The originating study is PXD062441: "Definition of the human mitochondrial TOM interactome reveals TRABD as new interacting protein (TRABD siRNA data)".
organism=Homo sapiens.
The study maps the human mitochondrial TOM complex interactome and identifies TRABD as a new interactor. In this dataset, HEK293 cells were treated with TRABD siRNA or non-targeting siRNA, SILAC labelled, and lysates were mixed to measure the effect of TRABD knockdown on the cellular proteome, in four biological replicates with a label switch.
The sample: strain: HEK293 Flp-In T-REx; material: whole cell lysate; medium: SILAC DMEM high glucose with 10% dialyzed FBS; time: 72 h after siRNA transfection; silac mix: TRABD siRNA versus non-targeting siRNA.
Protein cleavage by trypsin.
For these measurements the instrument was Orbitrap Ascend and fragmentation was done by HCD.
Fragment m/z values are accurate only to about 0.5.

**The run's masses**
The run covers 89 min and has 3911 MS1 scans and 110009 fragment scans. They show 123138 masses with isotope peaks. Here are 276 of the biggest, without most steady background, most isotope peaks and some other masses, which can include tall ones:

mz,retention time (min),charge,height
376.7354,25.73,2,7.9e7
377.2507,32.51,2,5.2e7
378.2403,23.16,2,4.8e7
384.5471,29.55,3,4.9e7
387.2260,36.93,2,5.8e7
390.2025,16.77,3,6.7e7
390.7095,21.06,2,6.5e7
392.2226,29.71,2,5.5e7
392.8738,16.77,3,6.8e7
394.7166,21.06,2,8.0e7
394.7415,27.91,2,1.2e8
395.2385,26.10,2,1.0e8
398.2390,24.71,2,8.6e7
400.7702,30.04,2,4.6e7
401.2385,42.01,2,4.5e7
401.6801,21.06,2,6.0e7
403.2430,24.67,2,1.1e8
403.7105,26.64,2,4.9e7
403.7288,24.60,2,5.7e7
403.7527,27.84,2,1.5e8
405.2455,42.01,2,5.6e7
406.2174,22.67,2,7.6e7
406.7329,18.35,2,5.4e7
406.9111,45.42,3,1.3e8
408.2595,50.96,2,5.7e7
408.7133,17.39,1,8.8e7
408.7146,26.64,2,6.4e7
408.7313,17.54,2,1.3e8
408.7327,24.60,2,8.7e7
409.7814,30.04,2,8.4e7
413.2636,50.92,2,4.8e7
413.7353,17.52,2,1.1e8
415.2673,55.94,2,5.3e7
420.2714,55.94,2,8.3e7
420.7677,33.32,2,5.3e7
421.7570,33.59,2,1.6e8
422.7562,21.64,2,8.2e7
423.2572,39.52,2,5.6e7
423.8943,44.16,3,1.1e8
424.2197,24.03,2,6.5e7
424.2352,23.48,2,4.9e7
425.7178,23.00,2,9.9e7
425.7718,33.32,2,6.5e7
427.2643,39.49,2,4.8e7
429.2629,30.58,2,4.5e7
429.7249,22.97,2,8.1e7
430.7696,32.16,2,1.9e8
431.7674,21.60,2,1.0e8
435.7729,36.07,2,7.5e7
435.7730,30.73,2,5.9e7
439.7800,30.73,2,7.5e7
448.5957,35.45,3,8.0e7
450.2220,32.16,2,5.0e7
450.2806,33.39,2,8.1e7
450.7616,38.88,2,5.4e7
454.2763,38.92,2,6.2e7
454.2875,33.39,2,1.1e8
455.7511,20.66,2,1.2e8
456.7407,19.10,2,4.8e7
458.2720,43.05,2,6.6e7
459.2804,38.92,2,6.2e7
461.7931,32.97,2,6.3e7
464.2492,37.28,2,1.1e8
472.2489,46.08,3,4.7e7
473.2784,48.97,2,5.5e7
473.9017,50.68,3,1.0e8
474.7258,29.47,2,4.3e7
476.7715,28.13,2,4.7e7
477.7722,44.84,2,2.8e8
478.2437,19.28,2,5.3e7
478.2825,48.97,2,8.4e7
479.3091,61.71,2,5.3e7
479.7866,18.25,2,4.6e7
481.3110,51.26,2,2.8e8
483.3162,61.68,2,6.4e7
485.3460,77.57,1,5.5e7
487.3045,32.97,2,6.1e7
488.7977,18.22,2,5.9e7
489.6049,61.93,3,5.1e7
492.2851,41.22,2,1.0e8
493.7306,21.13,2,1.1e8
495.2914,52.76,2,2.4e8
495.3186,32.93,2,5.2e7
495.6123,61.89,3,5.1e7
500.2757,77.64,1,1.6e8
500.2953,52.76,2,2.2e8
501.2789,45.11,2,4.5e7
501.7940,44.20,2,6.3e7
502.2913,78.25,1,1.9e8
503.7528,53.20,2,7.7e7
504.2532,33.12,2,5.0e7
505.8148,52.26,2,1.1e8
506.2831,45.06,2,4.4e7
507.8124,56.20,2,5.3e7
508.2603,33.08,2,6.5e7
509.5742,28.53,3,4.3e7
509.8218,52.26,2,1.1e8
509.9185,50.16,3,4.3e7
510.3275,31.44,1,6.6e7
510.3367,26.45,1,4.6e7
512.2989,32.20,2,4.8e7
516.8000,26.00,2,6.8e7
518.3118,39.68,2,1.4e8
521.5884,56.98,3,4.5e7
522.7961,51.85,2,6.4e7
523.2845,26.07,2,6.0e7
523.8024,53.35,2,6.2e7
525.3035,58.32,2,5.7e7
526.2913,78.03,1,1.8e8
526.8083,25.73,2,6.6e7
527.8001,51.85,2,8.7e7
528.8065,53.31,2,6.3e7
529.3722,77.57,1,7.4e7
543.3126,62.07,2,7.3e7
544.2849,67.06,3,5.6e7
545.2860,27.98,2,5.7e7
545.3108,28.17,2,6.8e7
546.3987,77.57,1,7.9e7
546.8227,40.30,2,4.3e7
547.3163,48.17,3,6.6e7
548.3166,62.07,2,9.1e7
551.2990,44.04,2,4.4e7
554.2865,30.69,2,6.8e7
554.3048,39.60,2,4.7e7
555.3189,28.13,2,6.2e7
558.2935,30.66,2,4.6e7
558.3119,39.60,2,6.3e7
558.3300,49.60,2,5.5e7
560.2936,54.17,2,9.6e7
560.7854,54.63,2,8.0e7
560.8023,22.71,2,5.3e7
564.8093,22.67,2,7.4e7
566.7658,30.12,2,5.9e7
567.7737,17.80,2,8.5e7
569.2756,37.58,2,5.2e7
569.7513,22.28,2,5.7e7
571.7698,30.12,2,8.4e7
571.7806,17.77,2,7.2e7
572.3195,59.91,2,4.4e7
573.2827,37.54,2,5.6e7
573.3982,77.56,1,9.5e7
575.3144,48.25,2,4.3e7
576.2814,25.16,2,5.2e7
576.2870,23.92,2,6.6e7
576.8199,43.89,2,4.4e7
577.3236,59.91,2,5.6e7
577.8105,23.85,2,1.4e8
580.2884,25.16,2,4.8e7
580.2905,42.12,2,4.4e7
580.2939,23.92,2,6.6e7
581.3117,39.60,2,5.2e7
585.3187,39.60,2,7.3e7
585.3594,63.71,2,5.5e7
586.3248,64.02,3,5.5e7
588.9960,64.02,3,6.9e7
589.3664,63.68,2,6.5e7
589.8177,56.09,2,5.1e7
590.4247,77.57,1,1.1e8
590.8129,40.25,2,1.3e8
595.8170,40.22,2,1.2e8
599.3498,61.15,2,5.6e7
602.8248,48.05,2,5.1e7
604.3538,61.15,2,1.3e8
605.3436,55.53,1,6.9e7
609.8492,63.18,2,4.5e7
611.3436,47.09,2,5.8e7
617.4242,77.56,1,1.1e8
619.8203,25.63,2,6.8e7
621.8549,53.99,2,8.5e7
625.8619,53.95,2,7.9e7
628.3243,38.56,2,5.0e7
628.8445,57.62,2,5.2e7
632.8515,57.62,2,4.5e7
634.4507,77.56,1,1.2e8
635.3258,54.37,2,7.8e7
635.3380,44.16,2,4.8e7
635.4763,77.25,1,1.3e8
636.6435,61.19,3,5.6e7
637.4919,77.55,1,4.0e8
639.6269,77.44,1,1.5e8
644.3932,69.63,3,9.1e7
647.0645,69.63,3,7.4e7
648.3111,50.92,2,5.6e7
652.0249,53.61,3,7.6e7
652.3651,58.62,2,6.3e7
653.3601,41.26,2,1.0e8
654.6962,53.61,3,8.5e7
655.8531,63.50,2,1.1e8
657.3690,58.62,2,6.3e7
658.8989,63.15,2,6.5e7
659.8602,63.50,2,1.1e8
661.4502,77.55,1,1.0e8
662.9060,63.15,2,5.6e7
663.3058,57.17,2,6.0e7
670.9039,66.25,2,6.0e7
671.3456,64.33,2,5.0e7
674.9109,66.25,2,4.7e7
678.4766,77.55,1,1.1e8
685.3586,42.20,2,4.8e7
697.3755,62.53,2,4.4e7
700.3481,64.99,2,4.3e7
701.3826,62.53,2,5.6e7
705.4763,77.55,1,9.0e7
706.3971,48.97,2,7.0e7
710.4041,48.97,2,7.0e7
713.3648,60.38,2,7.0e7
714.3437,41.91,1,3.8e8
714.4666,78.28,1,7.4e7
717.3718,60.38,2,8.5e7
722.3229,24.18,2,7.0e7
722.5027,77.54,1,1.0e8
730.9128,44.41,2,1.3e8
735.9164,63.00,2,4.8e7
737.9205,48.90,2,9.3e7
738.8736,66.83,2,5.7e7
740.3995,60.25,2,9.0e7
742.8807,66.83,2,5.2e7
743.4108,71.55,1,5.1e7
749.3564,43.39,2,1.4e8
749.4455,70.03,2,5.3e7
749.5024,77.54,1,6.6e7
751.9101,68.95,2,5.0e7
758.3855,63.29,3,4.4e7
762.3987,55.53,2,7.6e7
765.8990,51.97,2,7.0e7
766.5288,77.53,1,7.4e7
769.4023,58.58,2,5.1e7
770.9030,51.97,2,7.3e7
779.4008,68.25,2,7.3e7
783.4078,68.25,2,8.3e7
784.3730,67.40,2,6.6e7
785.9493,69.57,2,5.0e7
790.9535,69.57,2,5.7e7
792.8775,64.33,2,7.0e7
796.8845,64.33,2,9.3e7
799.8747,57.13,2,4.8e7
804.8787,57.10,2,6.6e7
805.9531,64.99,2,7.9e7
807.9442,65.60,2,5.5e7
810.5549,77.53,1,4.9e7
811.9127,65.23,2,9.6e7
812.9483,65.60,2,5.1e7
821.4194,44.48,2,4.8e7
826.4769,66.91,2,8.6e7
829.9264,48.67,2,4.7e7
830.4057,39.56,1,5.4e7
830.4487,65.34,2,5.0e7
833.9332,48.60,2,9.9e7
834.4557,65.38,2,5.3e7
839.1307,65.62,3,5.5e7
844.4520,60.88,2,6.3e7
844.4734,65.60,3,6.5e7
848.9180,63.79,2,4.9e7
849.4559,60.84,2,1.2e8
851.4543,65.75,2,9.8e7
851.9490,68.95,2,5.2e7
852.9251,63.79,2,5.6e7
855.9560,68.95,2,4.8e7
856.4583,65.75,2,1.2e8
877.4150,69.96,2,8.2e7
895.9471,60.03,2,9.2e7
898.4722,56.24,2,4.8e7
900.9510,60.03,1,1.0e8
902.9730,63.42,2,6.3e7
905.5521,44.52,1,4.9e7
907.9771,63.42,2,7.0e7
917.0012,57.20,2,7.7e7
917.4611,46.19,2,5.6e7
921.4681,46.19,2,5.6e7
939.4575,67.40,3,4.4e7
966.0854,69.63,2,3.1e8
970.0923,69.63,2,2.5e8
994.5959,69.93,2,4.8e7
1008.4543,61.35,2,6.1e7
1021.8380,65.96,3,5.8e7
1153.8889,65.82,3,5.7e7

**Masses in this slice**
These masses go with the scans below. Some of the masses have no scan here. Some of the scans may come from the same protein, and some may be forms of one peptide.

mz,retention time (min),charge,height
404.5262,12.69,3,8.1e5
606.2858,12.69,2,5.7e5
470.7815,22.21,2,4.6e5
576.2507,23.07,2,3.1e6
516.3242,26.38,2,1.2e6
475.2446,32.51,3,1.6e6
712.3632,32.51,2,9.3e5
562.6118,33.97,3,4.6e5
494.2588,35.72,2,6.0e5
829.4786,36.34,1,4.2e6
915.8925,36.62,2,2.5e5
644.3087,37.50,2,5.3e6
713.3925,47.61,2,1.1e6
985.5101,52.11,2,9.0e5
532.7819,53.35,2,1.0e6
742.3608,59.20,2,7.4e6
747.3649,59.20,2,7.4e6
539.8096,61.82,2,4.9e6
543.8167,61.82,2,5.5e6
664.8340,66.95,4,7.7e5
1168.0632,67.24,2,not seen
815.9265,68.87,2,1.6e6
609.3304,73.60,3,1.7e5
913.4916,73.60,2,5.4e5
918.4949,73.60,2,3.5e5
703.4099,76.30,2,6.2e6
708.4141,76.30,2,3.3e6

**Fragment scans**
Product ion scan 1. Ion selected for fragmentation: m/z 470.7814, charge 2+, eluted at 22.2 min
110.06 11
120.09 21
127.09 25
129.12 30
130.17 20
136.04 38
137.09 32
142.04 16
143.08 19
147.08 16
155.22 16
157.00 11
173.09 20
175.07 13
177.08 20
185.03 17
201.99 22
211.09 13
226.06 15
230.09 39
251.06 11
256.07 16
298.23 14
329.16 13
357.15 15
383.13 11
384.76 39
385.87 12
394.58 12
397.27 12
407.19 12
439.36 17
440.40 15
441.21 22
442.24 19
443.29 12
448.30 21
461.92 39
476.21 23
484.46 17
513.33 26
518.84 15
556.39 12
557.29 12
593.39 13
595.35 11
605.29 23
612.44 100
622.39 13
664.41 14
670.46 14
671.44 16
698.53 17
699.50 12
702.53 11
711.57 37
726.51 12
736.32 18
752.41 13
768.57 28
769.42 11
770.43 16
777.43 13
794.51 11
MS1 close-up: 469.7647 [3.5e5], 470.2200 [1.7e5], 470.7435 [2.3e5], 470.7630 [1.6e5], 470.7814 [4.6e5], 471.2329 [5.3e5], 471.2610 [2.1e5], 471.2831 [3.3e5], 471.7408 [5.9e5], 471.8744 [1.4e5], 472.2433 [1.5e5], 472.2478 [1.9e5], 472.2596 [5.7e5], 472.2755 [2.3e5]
Peak assignments: 612.44 is y5 | 384.76 is y7^2+ | 461.92 is prec-18^2+ | 230.09 is b2 | 711.57 is y6 | 129.12 is y1-18 | 768.57 is y7 | 513.33 is y4 | 173.09 is b1 | 147.08 is y1 | 357.15 is y3 | 664.41 is b6-17 | 777.43 is b7-17 | 329.16 is b3 | 769.42 is y7 M+1 | 794.51 is b7
ID: (+57.02)-DGVVRPLK - probable
Source protein: Fatty acid synthase (FASN, P49327)

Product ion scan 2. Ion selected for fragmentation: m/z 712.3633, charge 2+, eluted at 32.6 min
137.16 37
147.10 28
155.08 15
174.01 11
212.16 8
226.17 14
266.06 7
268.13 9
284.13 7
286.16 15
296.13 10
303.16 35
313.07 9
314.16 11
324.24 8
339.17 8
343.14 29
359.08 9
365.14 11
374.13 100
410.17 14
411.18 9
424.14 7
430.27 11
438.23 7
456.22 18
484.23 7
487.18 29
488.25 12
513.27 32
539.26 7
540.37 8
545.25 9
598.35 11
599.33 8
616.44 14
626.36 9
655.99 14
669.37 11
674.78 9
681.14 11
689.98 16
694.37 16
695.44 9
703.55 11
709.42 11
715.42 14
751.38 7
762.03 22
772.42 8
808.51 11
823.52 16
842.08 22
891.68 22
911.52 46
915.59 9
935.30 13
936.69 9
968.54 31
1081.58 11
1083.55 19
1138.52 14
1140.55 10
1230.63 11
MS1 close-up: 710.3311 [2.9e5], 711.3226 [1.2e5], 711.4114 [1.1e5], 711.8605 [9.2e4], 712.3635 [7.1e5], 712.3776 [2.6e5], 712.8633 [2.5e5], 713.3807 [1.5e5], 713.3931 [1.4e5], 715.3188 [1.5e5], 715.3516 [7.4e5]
Peak assignments: 911.52 is y8 | 137.16 is y1-18 | 513.27 is b4 | 456.22 is y8^2+ | 155.08 is y1 | 616.44 is y5 | 715.42 is y6 | 488.25 is y4 | 598.35 is y5-18 | 703.55 is prec-18^2+ | 709.42 is b6 | 808.51 is b7 | 1140.55 is y10 | 266.06 is b2-18
ID: K(+8.01)FNDPVVQADM(+15.99)K(+8.01) - confident
Source protein: Heat shock 70 kDa protein 1-like (HSPA1L, P34931)

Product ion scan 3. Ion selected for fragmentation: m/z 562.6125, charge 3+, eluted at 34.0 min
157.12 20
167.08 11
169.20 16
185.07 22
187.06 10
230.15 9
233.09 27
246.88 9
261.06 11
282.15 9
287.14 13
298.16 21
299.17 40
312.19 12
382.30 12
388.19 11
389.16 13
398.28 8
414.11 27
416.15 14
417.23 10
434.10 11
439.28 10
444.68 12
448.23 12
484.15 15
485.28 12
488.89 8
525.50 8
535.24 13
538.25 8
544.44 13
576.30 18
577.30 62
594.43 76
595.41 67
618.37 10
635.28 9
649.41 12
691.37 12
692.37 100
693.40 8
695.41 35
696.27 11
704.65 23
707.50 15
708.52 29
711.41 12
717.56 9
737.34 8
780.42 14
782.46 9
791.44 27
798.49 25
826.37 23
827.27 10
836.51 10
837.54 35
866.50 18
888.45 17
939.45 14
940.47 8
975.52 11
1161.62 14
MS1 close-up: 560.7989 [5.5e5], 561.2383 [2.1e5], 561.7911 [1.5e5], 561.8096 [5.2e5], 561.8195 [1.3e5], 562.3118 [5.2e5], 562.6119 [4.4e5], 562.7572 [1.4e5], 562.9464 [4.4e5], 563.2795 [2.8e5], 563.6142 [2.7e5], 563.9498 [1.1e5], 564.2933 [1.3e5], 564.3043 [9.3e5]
Peak assignments: 692.37 is y6 | 577.30 is y5 | 299.17 is y3 | 414.11 is y4 | 791.44 is y7 | 798.49 is b7 | 185.07 is y1 | 888.45 is y8 | 1161.62 is y11 | 389.16 is b3 | 649.41 is y12^2+ | 444.68 is y8^2+ | 711.41 is b6 | 448.23 is b8^2+ | 261.06 is b2 | 167.08 is y1-18 | 975.52 is y9 | 282.15 is y3-17 | 525.50 is b4
ID: IFQK(+8.01)GESPVDYDGGR(+10.01) - confident
Source protein: Protein disulfide-isomerase A6 (PDIA6, Q15084)

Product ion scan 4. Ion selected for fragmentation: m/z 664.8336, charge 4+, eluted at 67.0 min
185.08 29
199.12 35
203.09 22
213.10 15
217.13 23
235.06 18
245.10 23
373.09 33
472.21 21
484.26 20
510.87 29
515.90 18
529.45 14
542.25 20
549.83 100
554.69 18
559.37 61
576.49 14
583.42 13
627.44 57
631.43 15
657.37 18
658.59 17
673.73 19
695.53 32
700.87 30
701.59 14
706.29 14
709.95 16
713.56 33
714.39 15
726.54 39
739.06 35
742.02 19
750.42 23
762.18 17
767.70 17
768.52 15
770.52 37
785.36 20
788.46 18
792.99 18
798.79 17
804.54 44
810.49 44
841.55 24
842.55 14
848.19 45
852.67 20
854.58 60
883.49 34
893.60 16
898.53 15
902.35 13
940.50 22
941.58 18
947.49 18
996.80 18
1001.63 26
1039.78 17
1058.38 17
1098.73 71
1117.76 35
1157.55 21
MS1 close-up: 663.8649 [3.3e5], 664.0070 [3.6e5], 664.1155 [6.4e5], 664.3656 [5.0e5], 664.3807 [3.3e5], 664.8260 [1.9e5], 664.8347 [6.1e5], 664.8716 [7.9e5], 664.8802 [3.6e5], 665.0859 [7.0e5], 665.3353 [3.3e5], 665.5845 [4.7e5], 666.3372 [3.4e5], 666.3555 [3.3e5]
Peak assignments: 559.37 is y11^2+ | 770.52 is y8 or b13^2+ | 1117.76 is y11 | 883.49 is y9 | 373.09 is b3-18 | 700.87 is y14^2+ | 510.87 is y10^2+ | 185.08 is y1 | 750.42 is y15^2+ or y21-18^3+ | 1157.55 is b9 | 852.67 is y23^3+ | 785.36 is b6 | 542.25 is y6 | 657.37 is y7 or b5 | 1058.38 is b8 or b18^2+ | 898.53 is b7
ID: TC(+57.02)EEHQLC(+57.02)VVAVLPHILDTGAAGR(+10.01) - confident
Source protein: Protein disulfide-isomerase A6 (PDIA6, Q15084)

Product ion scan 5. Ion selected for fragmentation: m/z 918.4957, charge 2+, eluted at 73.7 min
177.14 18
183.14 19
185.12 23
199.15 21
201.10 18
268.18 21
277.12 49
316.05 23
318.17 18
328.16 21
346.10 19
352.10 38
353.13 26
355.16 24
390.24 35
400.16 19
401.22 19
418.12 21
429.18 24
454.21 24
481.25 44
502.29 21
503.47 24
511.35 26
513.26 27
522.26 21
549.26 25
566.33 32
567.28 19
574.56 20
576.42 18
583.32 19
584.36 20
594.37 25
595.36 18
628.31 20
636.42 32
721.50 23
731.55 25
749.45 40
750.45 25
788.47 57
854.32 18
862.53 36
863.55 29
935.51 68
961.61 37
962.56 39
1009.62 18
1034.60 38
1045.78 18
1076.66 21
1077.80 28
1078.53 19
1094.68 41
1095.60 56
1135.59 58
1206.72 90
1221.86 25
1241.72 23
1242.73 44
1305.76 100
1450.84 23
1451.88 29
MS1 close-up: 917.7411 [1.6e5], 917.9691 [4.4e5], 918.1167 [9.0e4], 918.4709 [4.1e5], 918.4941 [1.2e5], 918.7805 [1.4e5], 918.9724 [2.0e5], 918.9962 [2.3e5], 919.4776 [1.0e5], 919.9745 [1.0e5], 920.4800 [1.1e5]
Peak assignments: 1305.76 is y13 | 1206.72 is y12 | 935.51 is y9 | 1135.59 is y11 | 788.47 is y8 | 1034.60 is y10 | 390.24 is a5 | 513.26 is b6-18 | 731.55 is y7 | 355.16 is y3 | 185.12 is y1 | 418.12 is b5 | 502.29 is y4 | 401.22 is b5-17 | 400.16 is b5-18
ID: SSVSGIVATVFGATGFLGR(+10.01) - confident
Source protein: NADH dehydrogenase [ubiquinone] 1 alpha subcomplex subunit 9, mitochondrial (NDUFA9, Q16795)

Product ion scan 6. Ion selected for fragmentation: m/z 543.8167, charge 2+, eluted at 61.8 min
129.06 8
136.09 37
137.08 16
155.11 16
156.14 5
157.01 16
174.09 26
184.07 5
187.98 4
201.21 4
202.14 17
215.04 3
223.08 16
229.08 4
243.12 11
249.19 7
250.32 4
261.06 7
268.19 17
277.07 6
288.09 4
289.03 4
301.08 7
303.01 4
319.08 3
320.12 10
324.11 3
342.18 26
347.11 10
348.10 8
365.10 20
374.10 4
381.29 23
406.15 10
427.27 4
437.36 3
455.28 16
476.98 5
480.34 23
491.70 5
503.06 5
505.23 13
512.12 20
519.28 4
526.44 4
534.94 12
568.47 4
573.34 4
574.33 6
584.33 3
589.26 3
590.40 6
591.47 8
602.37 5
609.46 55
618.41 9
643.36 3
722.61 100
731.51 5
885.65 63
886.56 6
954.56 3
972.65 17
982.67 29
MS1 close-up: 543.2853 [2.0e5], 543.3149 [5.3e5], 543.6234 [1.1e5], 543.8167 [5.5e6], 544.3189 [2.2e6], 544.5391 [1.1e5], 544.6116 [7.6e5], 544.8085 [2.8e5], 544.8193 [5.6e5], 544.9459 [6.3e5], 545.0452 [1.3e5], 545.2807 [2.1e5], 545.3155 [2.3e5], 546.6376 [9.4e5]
Peak assignments: 722.61 is y6 | 885.65 is y7 | 609.46 is y5 | 136.09 is immonium Y | 174.09 is a2 | 480.34 is y4 | 381.29 is y3 | 365.10 is b3 | 268.19 is y2 | 202.14 is b2 | 972.65 is y8 | 155.11 is y1 | 534.94 is prec-18^2+ | 347.11 is b3-18 | 591.47 is y5-18 | 886.56 is y7 M+1 | 184.07 is b2-18 | 589.26 is b5-18 | 954.56 is y8-18
ID: NSYLEVLLK(+8.01) - confident
Source protein: Protein disulfide-isomerase A6 (PDIA6, Q15084)

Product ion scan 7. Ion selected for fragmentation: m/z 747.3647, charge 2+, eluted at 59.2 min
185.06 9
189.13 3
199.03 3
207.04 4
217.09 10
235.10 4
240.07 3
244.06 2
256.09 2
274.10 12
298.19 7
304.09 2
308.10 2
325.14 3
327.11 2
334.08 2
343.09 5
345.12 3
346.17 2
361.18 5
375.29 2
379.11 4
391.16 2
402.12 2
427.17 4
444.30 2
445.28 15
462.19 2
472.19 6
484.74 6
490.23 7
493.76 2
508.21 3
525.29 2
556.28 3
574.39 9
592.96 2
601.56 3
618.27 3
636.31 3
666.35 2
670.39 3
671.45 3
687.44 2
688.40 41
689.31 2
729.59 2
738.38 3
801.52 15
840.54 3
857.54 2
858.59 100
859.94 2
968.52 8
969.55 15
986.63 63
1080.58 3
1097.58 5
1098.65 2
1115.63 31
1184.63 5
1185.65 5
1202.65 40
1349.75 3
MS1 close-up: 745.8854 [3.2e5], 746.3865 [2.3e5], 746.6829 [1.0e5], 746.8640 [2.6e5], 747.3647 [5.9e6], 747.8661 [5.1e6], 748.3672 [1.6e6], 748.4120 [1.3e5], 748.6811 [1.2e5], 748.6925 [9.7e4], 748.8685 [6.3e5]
Peak assignments: 858.59 is y7 | 986.63 is y8 | 688.40 is y5 | 1202.65 is y10 | 1115.63 is y9 | 969.55 is y8-17 | 445.28 is y3 | 801.52 is y6 | 274.10 is b3-18 | 574.39 is y4 | 185.06 is y1 | 968.52 is y8-18 | 298.19 is y2 | 490.23 is b5-18 | 1097.58 is y9-18 | 1184.63 is y10-18 | 361.18 is b4-18 | 379.11 is b4 | 671.45 is y5-17 | 1349.75 is y11 | 670.39 is y5-18 | 840.54 is y7-18 | 556.28 is y4-18 | 508.21 is b5 | 618.27 is b6-18 | 738.38 is prec-18^2+ | 636.31 is b6 | 689.31 is y5 M+1 | 493.76 is y8^2+
ID: GSFSEQGINEFLR(+10.01) - confident
Source protein: Protein disulfide-isomerase A6 (PDIA6, Q15084)

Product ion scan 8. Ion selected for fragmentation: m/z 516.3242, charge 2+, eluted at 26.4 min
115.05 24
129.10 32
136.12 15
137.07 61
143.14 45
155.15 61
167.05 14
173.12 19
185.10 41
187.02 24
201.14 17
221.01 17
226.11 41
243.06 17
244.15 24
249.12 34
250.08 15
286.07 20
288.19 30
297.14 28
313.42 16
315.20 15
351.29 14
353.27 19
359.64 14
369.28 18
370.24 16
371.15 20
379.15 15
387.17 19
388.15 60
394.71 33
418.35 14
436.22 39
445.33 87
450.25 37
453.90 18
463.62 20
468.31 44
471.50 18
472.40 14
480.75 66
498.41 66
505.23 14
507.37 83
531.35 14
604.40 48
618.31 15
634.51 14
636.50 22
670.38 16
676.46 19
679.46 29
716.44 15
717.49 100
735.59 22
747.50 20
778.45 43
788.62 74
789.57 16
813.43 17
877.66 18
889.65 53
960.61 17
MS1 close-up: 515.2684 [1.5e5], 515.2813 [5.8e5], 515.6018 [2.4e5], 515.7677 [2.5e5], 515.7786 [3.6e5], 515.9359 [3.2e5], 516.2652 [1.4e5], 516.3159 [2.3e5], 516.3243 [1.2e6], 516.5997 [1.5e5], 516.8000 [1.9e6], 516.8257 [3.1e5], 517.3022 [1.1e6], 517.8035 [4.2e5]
Peak assignments: 717.49 is y6 | 445.33 is y8^2+ | 507.37 is prec-18^2+ | 788.62 is y7 | 480.75 is y9^2+ | 137.07 is y1-18 | 155.15 is y1 | 889.65 is y8 | 604.40 is y5 | 143.14 is b2 | 468.31 is y4 | 778.45 is b8 | 226.11 is b3-18 | 394.71 is y7^2+ | 679.46 is b7 | 297.14 is b4-18 | 244.15 is b3 | 115.05 is a2 | 353.27 is y3 | 877.66 is b9 | 960.61 is y9 | 789.57 is y7 M+1 | 315.20 is b4
ID: AATALK(+8.01)DVVK(+8.01) - confident
Source protein: Protein disulfide-isomerase A6 (PDIA6, Q15084)

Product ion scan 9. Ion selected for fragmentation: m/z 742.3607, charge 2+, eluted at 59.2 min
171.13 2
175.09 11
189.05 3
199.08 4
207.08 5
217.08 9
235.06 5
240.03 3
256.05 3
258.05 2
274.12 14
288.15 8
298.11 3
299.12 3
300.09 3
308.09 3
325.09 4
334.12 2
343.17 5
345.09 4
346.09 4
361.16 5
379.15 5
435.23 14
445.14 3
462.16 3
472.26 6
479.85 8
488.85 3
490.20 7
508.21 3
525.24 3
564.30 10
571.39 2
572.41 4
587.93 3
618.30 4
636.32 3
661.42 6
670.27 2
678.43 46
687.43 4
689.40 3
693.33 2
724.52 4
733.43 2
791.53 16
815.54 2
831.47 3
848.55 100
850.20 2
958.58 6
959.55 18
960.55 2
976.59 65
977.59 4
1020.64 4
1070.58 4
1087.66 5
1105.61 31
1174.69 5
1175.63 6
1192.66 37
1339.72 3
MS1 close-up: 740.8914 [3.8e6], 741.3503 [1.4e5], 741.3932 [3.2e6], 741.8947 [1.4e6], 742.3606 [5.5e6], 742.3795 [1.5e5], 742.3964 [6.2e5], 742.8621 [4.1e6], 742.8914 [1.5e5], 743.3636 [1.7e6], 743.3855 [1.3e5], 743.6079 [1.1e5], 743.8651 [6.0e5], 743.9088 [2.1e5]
Relative to scan 7, the neutral mass is about 10.01 Da lighter. The peaks in common include that scan's b4, b5 and b6. Moved by the same mass: scan 7's y1 to 175.09, y2 to 288.15, y3 to 435.23, y4 to 564.30, y5 to 678.43.
Peak assignments: 848.55 is y7 | 976.59 is y8 | 678.43 is y5 | 1192.66 is y10 | 1105.61 is y9 | 959.55 is y8-17 | 791.53 is y6 | 274.12 is b3-18 | 435.23 is y3 | 175.09 is y1 | 564.30 is y4 | 479.85 is y8-18^2+ | 288.15 is y2 | 490.20 is b5-18 | 958.58 is y8-18 | 1175.63 is y10-17 | 361.16 is b4-18 | 379.15 is b4 | 1087.66 is y9-18 | 1174.69 is y10-18 | 977.59 is y8 M+1 | 618.30 is b6-18 | 636.32 is b6 | 508.21 is b5 | 831.47 is y7-17 | 488.85 is y8^2+ | 1339.72 is y11 | 733.43 is prec-18^2+ | 960.55 is y8-17 M+1 | 693.33 is b7
ID: GSFSEQGINEFLR - confident
Source protein: Protein disulfide-isomerase A6 (PDIA6, Q15084)

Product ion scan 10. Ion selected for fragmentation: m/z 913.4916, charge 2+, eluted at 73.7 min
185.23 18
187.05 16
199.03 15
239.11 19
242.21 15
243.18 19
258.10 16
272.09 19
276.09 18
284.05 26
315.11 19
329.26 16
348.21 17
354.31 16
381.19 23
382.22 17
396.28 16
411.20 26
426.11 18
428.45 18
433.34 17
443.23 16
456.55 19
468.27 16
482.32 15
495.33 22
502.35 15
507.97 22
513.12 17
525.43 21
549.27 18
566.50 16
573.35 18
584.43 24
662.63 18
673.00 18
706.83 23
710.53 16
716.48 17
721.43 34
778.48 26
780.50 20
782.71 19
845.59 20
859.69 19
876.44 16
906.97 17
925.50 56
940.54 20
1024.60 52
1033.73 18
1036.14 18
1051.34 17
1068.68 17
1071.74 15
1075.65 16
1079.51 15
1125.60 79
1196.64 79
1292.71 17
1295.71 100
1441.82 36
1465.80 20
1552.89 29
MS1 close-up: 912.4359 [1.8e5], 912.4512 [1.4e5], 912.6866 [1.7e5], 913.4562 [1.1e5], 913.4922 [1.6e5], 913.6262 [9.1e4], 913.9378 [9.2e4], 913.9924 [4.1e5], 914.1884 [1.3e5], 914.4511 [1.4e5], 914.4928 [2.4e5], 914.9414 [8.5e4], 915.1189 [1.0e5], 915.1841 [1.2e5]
Against scan 5, this peptide measures about 10.01 Da lighter. Moved by the same mass: scan 5's y7 to 721.43, y8 to 778.48, y9 to 925.50, y10 to 1024.60, y11 to 1125.60.
Peak assignments: 1295.71 is y13 | 1196.64 is y12 | 1125.60 is y11 | 925.50 is y9 | 1024.60 is y10 | 721.43 is y7 | 1552.89 is y16 | 778.48 is y8 | 1465.80 is y15 | 549.27 is y5
ID: SSVSGIVATVFGATGFLGR - confident
Source protein: NADH dehydrogenase [ubiquinone] 1 alpha subcomplex subunit 9, mitochondrial (NDUFA9, Q16795)

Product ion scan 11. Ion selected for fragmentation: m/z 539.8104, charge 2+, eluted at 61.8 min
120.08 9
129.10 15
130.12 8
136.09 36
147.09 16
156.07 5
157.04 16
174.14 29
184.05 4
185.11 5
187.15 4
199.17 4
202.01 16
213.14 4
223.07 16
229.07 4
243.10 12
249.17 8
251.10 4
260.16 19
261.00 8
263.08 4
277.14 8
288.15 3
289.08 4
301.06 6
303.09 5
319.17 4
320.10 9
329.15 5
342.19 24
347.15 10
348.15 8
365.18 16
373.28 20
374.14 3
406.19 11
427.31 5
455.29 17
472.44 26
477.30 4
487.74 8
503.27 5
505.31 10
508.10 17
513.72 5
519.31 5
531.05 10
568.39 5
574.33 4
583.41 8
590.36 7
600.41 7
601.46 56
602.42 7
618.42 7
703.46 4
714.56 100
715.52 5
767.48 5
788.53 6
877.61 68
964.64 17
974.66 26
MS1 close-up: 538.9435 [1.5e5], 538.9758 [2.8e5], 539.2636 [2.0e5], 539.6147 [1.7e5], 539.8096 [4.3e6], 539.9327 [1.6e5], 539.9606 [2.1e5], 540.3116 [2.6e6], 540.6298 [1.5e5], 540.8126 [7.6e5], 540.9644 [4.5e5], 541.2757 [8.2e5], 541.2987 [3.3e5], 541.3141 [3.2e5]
Relative to scan 6, the neutral mass is about 8.01 Da lighter. Shared peaks include scan 6's b2 and b3. Shifted by that mass: scan 6's y1 to 147.09, y2 to 260.16, y3 to 373.28, y4 to 472.44, y5 to 601.46.
Peak assignments: 714.56 is y6 | 877.61 is y7 | 601.46 is y5 | 136.09 is immonium Y | 174.14 is a2 | 472.44 is y4 | 373.28 is y3 | 260.16 is y2 | 964.64 is y8 | 455.29 is y4-17 | 202.01 is b2 | 147.09 is y1 | 365.18 is b3 | 129.10 is y1-18 | 531.05 is prec-18^2+ | 347.15 is b3-18 | 583.41 is y5-18 | 602.42 is y5 M+1 | 590.36 is b5-17 | 715.52 is y6 M+1 | 185.11 is b2-17 | 184.05 is b2-18 | 374.14 is y3 M+1
ID: NSYLEVLLK - confident
Source protein: Protein disulfide-isomerase A6 (PDIA6, Q15084)

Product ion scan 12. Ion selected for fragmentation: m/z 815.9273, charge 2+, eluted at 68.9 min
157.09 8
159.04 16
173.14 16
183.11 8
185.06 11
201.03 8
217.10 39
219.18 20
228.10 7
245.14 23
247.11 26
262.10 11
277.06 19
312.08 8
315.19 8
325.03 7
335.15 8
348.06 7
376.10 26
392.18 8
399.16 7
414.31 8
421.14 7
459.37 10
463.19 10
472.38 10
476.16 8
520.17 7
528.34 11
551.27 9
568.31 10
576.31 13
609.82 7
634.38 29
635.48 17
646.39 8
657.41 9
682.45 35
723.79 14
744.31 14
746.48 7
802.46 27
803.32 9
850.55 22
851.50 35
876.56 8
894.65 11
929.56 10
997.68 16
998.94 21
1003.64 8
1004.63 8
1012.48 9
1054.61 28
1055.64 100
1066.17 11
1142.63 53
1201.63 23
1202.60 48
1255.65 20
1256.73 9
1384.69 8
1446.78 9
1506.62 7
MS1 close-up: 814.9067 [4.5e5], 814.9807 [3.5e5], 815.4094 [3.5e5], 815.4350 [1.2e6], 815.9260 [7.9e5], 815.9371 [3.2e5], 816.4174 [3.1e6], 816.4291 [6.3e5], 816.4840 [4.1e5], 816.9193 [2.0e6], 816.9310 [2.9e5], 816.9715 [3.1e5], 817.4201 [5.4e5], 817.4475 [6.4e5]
Peak assignments: 1055.64 is y8 | 1142.63 is y9 | 682.45 is y5 | 802.46 is b7-18 | 376.10 is b3 | 247.11 is b2 | 219.18 is a2 | 1255.65 is y10 | 159.04 is immonium W | 576.31 is b5 | 185.06 is y1 | 528.34 is y8^2+ | 568.31 is y4-17 | 1256.73 is y10 M+1 | 803.32 is b7-18 M+1 | 1446.78 is b12 | 1384.69 is y11 | 348.06 is a3 | 399.16 is y3
ID: VFEISPFEPWITR(+10.01) - confident
Source protein: NADH dehydrogenase [ubiquinone] 1 alpha subcomplex subunit 9, mitochondrial (NDUFA9, Q16795)

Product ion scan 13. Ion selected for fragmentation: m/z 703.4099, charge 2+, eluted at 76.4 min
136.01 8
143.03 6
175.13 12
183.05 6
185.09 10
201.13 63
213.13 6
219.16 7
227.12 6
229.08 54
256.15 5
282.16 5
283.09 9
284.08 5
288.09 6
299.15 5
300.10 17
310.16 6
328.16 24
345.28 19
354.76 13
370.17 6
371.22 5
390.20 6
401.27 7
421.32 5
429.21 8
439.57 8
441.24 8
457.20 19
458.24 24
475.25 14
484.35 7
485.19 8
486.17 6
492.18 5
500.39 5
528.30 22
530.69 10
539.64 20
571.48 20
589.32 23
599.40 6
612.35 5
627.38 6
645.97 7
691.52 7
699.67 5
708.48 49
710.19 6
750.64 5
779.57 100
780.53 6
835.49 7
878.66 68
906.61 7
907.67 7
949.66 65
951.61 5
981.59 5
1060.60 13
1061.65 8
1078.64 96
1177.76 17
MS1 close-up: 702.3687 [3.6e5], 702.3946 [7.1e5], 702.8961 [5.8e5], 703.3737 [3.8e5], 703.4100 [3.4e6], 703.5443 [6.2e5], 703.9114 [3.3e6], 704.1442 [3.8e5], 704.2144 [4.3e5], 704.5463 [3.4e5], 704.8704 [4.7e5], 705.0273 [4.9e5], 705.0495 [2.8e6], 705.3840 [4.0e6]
Peak assignments: 779.57 is y7 | 1078.64 is y10 | 878.66 is y8 | 949.66 is y9 | 201.13 is a2 | 229.08 is b2 | 708.48 is y6 | 458.24 is y4 | 328.16 is b3 | 589.32 is y11^2+ | 528.30 is b5 | 571.48 is y5 | 345.28 is y3 | 457.20 is b4 | 300.10 is a3 | 1177.76 is y11 | 475.25 is y9^2+ or b9^2+ | 354.76 is y6^2+ | 1060.60 is y10-18 | 175.13 is y1 | 429.21 is a4 | 441.24 is y4-17 | 835.49 is b8 | 645.97 is y12^2+ | 691.52 is y6-17 | 288.09 is y2 | 310.16 is b3-18 | 599.40 is a6 | 780.53 is y7 M+1 | 627.38 is b6 | 500.39 is a5
ID: DLVEAVAHILGIR - confident
Source protein: Fatty acid synthase (FASN, P49327)

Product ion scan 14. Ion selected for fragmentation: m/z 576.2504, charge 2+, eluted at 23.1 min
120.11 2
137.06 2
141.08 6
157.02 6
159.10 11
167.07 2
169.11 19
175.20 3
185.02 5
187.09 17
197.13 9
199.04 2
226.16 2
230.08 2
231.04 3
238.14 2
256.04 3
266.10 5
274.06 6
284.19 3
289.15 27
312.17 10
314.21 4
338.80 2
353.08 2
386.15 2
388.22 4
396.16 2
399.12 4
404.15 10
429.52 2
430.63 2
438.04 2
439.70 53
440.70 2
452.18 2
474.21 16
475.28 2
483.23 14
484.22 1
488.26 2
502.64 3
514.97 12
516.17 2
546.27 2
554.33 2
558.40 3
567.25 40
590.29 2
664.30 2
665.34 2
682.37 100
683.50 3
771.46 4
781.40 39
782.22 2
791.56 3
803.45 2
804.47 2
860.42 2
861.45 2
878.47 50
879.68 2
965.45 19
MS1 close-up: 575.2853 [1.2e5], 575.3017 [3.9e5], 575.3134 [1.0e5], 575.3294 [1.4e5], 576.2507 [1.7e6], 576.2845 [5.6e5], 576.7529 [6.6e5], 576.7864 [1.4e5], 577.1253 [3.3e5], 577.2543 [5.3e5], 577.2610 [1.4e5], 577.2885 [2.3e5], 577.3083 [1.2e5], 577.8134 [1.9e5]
Peak assignments: 682.37 is y6 | 439.70 is y8^2+ | 878.47 is y8 | 781.40 is y7 | 289.15 is y3 | 169.11 is b2-18 | 965.45 is y9 | 187.09 is b2 | 474.21 is y9-18^2+ | 483.23 is y9^2+ | 159.10 is a2 | 404.15 is y4 | 274.06 is b3 | 256.04 is b3-18 | 284.19 is y5^2+ | 175.20 is y1 | 683.50 is y6 M+1 | 386.15 is y4-18 | 353.08 is b4-18 | 665.34 is y6-17 | 782.22 is y7 M+1
ID: GESPVDYDGGR - confident
Source protein: Protein disulfide-isomerase A6 (PDIA6, Q15084)

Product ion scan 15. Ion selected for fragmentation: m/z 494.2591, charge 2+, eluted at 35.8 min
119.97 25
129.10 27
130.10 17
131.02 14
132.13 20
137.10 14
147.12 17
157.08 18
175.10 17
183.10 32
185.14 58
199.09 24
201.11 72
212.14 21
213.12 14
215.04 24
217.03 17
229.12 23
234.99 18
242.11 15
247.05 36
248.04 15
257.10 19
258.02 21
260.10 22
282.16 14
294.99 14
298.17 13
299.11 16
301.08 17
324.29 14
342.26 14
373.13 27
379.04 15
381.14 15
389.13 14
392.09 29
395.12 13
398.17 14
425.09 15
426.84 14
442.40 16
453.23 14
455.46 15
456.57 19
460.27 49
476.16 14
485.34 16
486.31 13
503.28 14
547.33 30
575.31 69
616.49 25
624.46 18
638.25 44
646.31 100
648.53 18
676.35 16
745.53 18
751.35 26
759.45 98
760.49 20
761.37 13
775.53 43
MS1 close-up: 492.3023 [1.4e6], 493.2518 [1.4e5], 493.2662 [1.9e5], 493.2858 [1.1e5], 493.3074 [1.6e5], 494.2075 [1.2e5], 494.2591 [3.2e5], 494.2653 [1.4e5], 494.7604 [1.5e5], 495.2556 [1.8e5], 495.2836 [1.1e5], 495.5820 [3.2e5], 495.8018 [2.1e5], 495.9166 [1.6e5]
Peak assignments: 646.31 is y5 | 759.45 is y6 | 201.11 is a2 | 575.31 is y4 | 185.14 is y1 | 460.27 is y3 | 119.97 is immonium F | 229.12 is b2 | 760.49 is y6 M+1 | 485.34 is prec-18^2+ | 342.26 is b3
ID: EVLADFQR(+10.01) - confident
Source protein: Cartilage-associated protein (CRTAP, O75718)

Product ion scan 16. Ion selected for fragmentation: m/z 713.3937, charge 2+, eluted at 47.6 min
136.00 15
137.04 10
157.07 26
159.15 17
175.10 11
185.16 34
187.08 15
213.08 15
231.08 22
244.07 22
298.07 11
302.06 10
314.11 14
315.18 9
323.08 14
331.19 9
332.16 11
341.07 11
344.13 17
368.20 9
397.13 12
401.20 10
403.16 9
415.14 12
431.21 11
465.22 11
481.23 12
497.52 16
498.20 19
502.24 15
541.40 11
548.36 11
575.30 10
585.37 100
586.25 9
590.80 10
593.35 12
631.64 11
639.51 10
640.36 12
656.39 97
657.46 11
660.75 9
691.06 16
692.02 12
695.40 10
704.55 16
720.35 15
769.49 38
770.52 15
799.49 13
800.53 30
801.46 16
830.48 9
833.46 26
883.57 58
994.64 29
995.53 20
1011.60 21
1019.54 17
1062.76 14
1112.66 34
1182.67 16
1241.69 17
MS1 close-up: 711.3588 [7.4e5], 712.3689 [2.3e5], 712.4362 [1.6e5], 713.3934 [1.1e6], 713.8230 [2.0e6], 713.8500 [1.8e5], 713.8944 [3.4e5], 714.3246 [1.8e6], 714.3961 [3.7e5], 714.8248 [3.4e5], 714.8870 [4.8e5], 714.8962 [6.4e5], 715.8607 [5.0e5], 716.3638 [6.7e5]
Peak assignments: 585.37 is y5 | 656.39 is y6 | 883.57 is y8 | 769.49 is y7 | 1112.66 is y10 | 185.16 is b2 | 157.07 is a2 | 1011.60 is y9 | 1241.69 is y11 | 704.55 is prec-18^2+ | 314.11 is b3 | 640.36 is b6-17 | 415.14 is b4 | 657.46 is y6 M+1 | 401.20 is y3 | 586.25 is y5 M+1
ID: LAETQNIAPSFVK(+8.01) - confident
Source protein: ATP-dependent zinc metalloprotease YME1L1 (YME1L1, Q96TA2)

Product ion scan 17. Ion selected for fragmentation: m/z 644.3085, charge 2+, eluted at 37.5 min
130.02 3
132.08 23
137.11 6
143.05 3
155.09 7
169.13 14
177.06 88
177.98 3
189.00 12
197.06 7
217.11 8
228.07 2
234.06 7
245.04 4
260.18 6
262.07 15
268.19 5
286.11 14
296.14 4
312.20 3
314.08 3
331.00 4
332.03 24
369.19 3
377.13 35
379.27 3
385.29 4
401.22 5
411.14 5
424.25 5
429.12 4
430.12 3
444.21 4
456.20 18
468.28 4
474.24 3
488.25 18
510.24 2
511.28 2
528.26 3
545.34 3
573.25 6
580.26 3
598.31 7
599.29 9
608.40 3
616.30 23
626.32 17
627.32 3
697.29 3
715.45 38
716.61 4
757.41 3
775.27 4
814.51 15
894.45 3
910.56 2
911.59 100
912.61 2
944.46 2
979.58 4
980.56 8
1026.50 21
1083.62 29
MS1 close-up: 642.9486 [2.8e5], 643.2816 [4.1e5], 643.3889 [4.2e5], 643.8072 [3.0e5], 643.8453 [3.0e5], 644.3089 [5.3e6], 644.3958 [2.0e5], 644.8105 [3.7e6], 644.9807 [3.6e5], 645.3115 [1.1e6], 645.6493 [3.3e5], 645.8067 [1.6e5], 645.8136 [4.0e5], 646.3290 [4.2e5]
Against scan 2, this peptide measures about 136.11 Da lighter. The peaks in common include that scan's y1, y4, y5, y6 and y8. Moved by the same mass: that scan's b4 to 377.13 (b3 here), b6 to 573.25 (b5 here).
Peak assignments: 911.59 is y8 | 715.45 is y6 | 377.13 is b3 | 616.30 is y5 | 1026.50 is y9 | 456.20 is b4-18 | 488.25 is y4 | 814.51 is y7 | 262.07 is b2 | 599.29 is y5-17 | 234.06 is a2 | 598.31 is y5-18 | 155.09 is y1 | 573.25 is b5 | 137.11 is y1-18 | 245.04 is b2-17 | 716.61 is y6 M+1 | 697.29 is y6-18 | 474.24 is b4 | 894.45 is y8-17 | 912.61 is y8 M+1
ID: FNDPVVQADM(+15.99)K(+8.01) - confident
Source protein: Heat shock 70 kDa protein 1-like (HSPA1L, P34931)

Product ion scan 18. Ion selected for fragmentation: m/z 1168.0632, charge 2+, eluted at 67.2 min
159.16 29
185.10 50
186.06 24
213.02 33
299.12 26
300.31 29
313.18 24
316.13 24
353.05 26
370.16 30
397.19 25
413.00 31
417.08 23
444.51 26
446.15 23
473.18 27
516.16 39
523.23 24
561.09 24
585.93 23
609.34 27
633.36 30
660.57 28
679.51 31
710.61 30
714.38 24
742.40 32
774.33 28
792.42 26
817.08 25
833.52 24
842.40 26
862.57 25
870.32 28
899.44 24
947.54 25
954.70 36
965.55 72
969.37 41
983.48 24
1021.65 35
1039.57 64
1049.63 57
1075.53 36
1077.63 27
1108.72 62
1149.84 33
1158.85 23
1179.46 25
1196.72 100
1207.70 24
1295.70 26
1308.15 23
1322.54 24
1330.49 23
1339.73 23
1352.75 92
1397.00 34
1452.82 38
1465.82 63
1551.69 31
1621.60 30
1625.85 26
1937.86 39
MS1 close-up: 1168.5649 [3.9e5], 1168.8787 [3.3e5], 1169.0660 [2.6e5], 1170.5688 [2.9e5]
Peak assignments: 1196.72 is y10 | 1352.75 is y12 | 965.55 is b9-18 | 1465.82 is y13 | 1049.63 is y9 | 185.10 is y1 | 969.37 is y17^2+ | 516.16 is y4 | 1937.86 is y17 | 1075.53 is y19^2+ | 679.51 is y5 | 710.61 is b7 | 370.16 is a4 | 870.32 is b8 | 774.33 is y6-18 | 609.34 is b6 | 1625.85 is y14 | 792.42 is y6 | 842.40 is a8 | 1295.70 is y11 | 862.57 is y7-17 | 397.19 is y3-18 | 983.48 is b9 | 1158.85 is prec-18^2+
ID: ANPDPNTC(+57.02)LGVFGLSLYTTER(+10.01) - confident
Source protein: Transformer-2 protein homolog alpha (TRA2A, Q13595)

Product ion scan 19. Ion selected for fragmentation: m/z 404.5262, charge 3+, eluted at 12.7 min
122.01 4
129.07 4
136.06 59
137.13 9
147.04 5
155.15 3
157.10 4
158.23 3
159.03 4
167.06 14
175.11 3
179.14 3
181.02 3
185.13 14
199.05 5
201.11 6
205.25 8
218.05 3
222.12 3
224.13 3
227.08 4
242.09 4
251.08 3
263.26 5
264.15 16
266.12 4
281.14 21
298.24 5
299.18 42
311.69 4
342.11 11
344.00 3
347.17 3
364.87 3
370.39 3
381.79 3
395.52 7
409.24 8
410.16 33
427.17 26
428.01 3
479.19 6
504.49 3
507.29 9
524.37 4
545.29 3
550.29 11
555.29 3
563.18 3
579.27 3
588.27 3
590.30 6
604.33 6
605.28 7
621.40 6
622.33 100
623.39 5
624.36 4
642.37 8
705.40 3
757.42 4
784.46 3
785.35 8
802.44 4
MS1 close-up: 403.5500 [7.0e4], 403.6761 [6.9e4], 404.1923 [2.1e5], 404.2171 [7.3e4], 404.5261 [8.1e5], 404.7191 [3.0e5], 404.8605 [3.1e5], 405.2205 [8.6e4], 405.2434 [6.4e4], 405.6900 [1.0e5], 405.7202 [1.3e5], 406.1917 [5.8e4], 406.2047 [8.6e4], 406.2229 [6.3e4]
Peak assignments: 622.33 is b5 | 136.06 is immonium Y | 299.18 is y3 | 410.16 is y4-17 | 427.17 is y4 | 281.14 is b2 | 264.15 is b2-17 | 185.13 is y1 | 167.06 is y1-18 | 507.29 is b4 | 785.35 is b6 | 590.30 is y5 | 623.39 is b5 M+1 | 242.09 is y2 | 311.69 is b5^2+ | 428.01 is y4 M+1 | 224.13 is y2-18 | 705.40 is y6
ID: NR(+10.01)PEDYQGGR(+10.01) - confident
Source protein: Protein disulfide-isomerase A6 (PDIA6, Q15084)

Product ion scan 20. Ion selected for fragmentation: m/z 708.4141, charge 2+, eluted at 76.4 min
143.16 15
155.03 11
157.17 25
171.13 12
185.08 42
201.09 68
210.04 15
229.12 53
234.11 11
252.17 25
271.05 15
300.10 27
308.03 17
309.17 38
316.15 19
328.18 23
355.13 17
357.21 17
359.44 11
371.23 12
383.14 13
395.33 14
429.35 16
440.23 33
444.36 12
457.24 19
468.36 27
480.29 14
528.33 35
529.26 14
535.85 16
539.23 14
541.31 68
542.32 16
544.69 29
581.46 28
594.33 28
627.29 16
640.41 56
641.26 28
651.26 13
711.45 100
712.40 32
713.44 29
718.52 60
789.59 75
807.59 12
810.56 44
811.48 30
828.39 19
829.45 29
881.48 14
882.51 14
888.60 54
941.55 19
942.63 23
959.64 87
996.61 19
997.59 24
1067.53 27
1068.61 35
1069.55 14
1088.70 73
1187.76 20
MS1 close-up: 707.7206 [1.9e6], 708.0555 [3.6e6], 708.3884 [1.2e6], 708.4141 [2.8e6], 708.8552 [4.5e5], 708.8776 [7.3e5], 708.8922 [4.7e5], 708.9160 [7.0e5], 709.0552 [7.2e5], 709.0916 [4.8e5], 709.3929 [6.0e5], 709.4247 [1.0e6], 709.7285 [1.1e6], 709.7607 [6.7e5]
Relative to scan 13, the neutral mass is about 10.01 Da heavier. The peaks in common include that scan's b2, b3, b4, b5 and b6. Shifted by that mass: that scan's y1 to 185.08, y3 to 355.13, y4 to 468.36, y5 to 581.46, y6 to 718.52.
Peak assignments: 959.64 is y9 | 789.59 is y7 | 1088.70 is y10 | 201.09 is a2 | 718.52 is y6 | 888.60 is y8 | 229.12 is b2 | 185.08 is y1 | 528.33 is b5 | 581.46 is y5 | 594.33 is y11^2+ | 468.36 is y4 | 942.63 is y9-17 | 328.18 is b3 | 1187.76 is y11 | 457.24 is b4 | 355.13 is y3 | 429.35 is a4 | 627.29 is b6 | 529.26 is b5 M+1 | 480.29 is y9^2+ | 395.33 is y7^2+
ID: DLVEAVAHILGIR(+10.01) - confident
Source protein: Fatty acid synthase (FASN, P49327)

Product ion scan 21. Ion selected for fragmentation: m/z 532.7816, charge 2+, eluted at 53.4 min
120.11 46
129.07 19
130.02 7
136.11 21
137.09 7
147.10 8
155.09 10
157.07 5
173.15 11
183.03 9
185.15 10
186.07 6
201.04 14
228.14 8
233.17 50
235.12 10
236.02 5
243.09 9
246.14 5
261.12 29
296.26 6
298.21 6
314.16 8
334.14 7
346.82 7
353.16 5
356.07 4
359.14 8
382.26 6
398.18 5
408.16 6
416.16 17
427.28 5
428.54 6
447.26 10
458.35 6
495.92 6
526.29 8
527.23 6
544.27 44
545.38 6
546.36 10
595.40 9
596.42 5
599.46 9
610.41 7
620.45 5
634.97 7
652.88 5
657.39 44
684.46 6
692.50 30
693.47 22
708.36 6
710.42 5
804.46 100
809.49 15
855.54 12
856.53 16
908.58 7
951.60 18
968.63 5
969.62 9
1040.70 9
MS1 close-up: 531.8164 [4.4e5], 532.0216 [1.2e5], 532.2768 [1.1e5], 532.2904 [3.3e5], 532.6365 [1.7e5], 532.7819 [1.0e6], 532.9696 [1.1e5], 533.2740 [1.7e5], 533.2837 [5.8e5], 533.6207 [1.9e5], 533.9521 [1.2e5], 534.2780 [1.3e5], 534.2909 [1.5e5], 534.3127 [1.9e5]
Peak assignments: 804.46 is y6 | 233.17 is a2 | 120.11 is immonium F | 544.27 is y4 | 657.39 is y5 | 261.12 is b2 | 951.60 is y7 | 416.16 is y3 | 185.15 is y1 | 243.09 is b2-18 | 526.29 is y4-18 | 408.16 is b3 | 545.38 is y4 M+1 | 398.18 is y3-18
ID: LFFIQAC(+57.02)R(+10.01) - confident
Source protein: Caspase-7 (CASP7, P55210)

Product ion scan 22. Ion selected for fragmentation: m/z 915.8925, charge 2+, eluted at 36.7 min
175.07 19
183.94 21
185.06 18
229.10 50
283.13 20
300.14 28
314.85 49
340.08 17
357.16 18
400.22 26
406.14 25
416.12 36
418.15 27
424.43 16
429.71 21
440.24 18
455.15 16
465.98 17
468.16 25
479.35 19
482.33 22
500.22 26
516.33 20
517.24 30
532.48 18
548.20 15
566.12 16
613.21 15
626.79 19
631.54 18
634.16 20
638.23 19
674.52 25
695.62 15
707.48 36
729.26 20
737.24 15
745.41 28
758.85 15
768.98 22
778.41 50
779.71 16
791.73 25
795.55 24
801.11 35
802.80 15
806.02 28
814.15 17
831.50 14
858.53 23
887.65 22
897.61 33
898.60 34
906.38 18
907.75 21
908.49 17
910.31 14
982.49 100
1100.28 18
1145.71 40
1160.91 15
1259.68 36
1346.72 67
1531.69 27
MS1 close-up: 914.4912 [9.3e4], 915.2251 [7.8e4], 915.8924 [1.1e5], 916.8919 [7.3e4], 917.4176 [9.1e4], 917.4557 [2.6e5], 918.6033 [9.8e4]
Peak assignments: 982.49 is y9 | 1346.72 is y12 | 229.10 is b2 | 778.41 is y7 | 1145.71 is y10 | 707.48 is y6 | 1259.68 is y11 | 300.14 is b3 | 1531.69 is y14 | 418.15 is y3-17 | 468.16 is b5-17 | 283.13 is b3-17 | 175.07 is y1 | 906.38 is b9 | 357.16 is b4 | 340.08 is b4-17
ID: (+57.02)-GNAGQSNYGFANSAMER - possible
Source protein: Fatty acid synthase (FASN, P49327), if the peptide is right

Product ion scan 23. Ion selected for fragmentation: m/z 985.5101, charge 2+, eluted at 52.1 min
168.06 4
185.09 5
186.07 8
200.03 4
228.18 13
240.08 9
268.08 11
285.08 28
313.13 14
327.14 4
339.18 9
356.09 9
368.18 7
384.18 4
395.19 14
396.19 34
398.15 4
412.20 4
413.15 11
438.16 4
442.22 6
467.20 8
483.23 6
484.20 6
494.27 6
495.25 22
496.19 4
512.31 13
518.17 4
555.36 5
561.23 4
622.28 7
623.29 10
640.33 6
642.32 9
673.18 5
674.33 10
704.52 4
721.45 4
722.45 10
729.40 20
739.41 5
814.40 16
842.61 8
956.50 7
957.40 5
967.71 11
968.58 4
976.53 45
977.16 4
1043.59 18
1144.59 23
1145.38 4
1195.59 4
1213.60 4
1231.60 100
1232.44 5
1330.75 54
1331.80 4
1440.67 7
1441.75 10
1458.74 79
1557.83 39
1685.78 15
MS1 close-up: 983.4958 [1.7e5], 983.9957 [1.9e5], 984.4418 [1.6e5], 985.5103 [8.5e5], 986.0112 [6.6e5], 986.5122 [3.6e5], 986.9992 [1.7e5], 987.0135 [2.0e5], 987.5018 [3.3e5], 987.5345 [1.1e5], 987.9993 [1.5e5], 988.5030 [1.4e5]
Peak assignments: 1231.60 is y12 | 1458.74 is y14 | 1330.75 is y13 | 976.53 is prec-18^2+ | 1557.83 is y15 | 396.19 is b4-17 | 285.08 is b3 | 1144.59 is y11 | 495.25 is b5-17 | 729.40 is y7 | 1043.59 is y10 | 1685.78 is y16 | 395.19 is b4-18 | 313.13 is y3 | 512.31 is b5 | 413.15 is b4 | 268.08 is b3-17 | 722.45 is b7-17 | 623.29 is b6-17 | 1441.75 is y14-17 | 642.32 is y6 | 186.07 is b2 | 842.61 is y8 | 956.50 is y9 | 1440.67 is y14-18 | 622.28 is b6-18 | 484.20 is a5 | 494.27 is b5-18 | 442.22 is y4 | 640.33 is b6 | 185.09 is y1 | 739.41 is b7 | 957.40 is y9 M+1 | 1232.44 is y12 M+1 | 555.36 is y5 | 1331.80 is y13 M+1 | 1213.60 is y12-18 | 721.45 is b7-18 | 496.19 is b5-17 M+1
ID: QGVQVQVSTSNISSLEGAR(+10.01) - confident
Source protein: Fatty acid synthase (FASN, P49327)

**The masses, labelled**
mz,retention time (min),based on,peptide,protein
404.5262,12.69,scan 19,NR(+10.01)PEDYQGGR(+10.01),PDIA6
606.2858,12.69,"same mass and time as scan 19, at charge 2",NR(+10.01)PEDYQGGR(+10.01),PDIA6
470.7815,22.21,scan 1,(+57.02)-DGVVRPLK,FASN
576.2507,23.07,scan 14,GESPVDYDGGR,PDIA6
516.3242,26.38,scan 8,AATALK(+8.01)DVVK(+8.01),PDIA6
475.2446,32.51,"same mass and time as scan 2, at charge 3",K(+8.01)FNDPVVQADM(+15.99)K(+8.01),HSPA1L
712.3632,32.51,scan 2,K(+8.01)FNDPVVQADM(+15.99)K(+8.01),HSPA1L
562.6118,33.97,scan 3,IFQK(+8.01)GESPVDYDGGR(+10.01),PDIA6
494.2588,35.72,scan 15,EVLADFQR(+10.01),CRTAP
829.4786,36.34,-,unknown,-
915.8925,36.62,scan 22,(+57.02)-GNAGQSNYGFANSAMER (uncertain),"FASN, if the peptide is right"
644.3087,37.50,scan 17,FNDPVVQADM(+15.99)K(+8.01),HSPA1L
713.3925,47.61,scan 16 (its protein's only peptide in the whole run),LAETQNIAPSFVK(+8.01),YME1L1 (rests on one peptide)
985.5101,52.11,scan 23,QGVQVQVSTSNISSLEGAR(+10.01),FASN
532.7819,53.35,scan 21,LFFIQAC(+57.02)R(+10.01),CASP7
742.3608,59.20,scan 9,GSFSEQGINEFLR,PDIA6
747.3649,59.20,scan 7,GSFSEQGINEFLR(+10.01),PDIA6
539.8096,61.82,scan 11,NSYLEVLLK,PDIA6
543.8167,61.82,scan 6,NSYLEVLLK(+8.01),PDIA6
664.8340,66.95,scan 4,TC(+57.02)EEHQLC(+57.02)VVAVLPHILDTGAAGR(+10.01),PDIA6
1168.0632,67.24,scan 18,ANPDPNTC(+57.02)LGVFGLSLYTTER(+10.01),TRA2A
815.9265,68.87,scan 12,VFEISPFEPWITR(+10.01),NDUFA9
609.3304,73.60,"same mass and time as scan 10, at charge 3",SSVSGIVATVFGATGFLGR,NDUFA9
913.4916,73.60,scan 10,SSVSGIVATVFGATGFLGR,NDUFA9
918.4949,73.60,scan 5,SSVSGIVATVFGATGFLGR(+10.01),NDUFA9
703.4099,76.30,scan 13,DLVEAVAHILGIR,FASN
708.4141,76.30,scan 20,DLVEAVAHILGIR(+10.01),FASN

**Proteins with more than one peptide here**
- Scans 1, 13, 20 and 23: 3 peptides of Fatty acid synthase (FASN, P49327). These scans cover residues 1820-1827, 1935-1953 and 2126-2138 of its 2511 residues. Scan 22 may belong here too.
- Scans 2 and 17: 2 peptides of Heat shock 70 kDa protein 1-like (HSPA1L, P34931). These scans cover residues 79-90 of its 641 residues.
- Scans 3, 4, 6, 7, 8, 9, 11, 14 and 19: 7 peptides of Protein disulfide-isomerase A6 (PDIA6, Q15084). These scans cover residues 68-77, 109-118, 242-256, 290-322 and 374-386 of its 440 residues.
- Scans 5, 10 and 12: 2 peptides of NADH dehydrogenase [ubiquinone] 1 alpha subcomplex subunit 9, mitochondrial (NDUFA9, Q16795). These scans cover residues 49-67 and 304-316 of its 377 residues.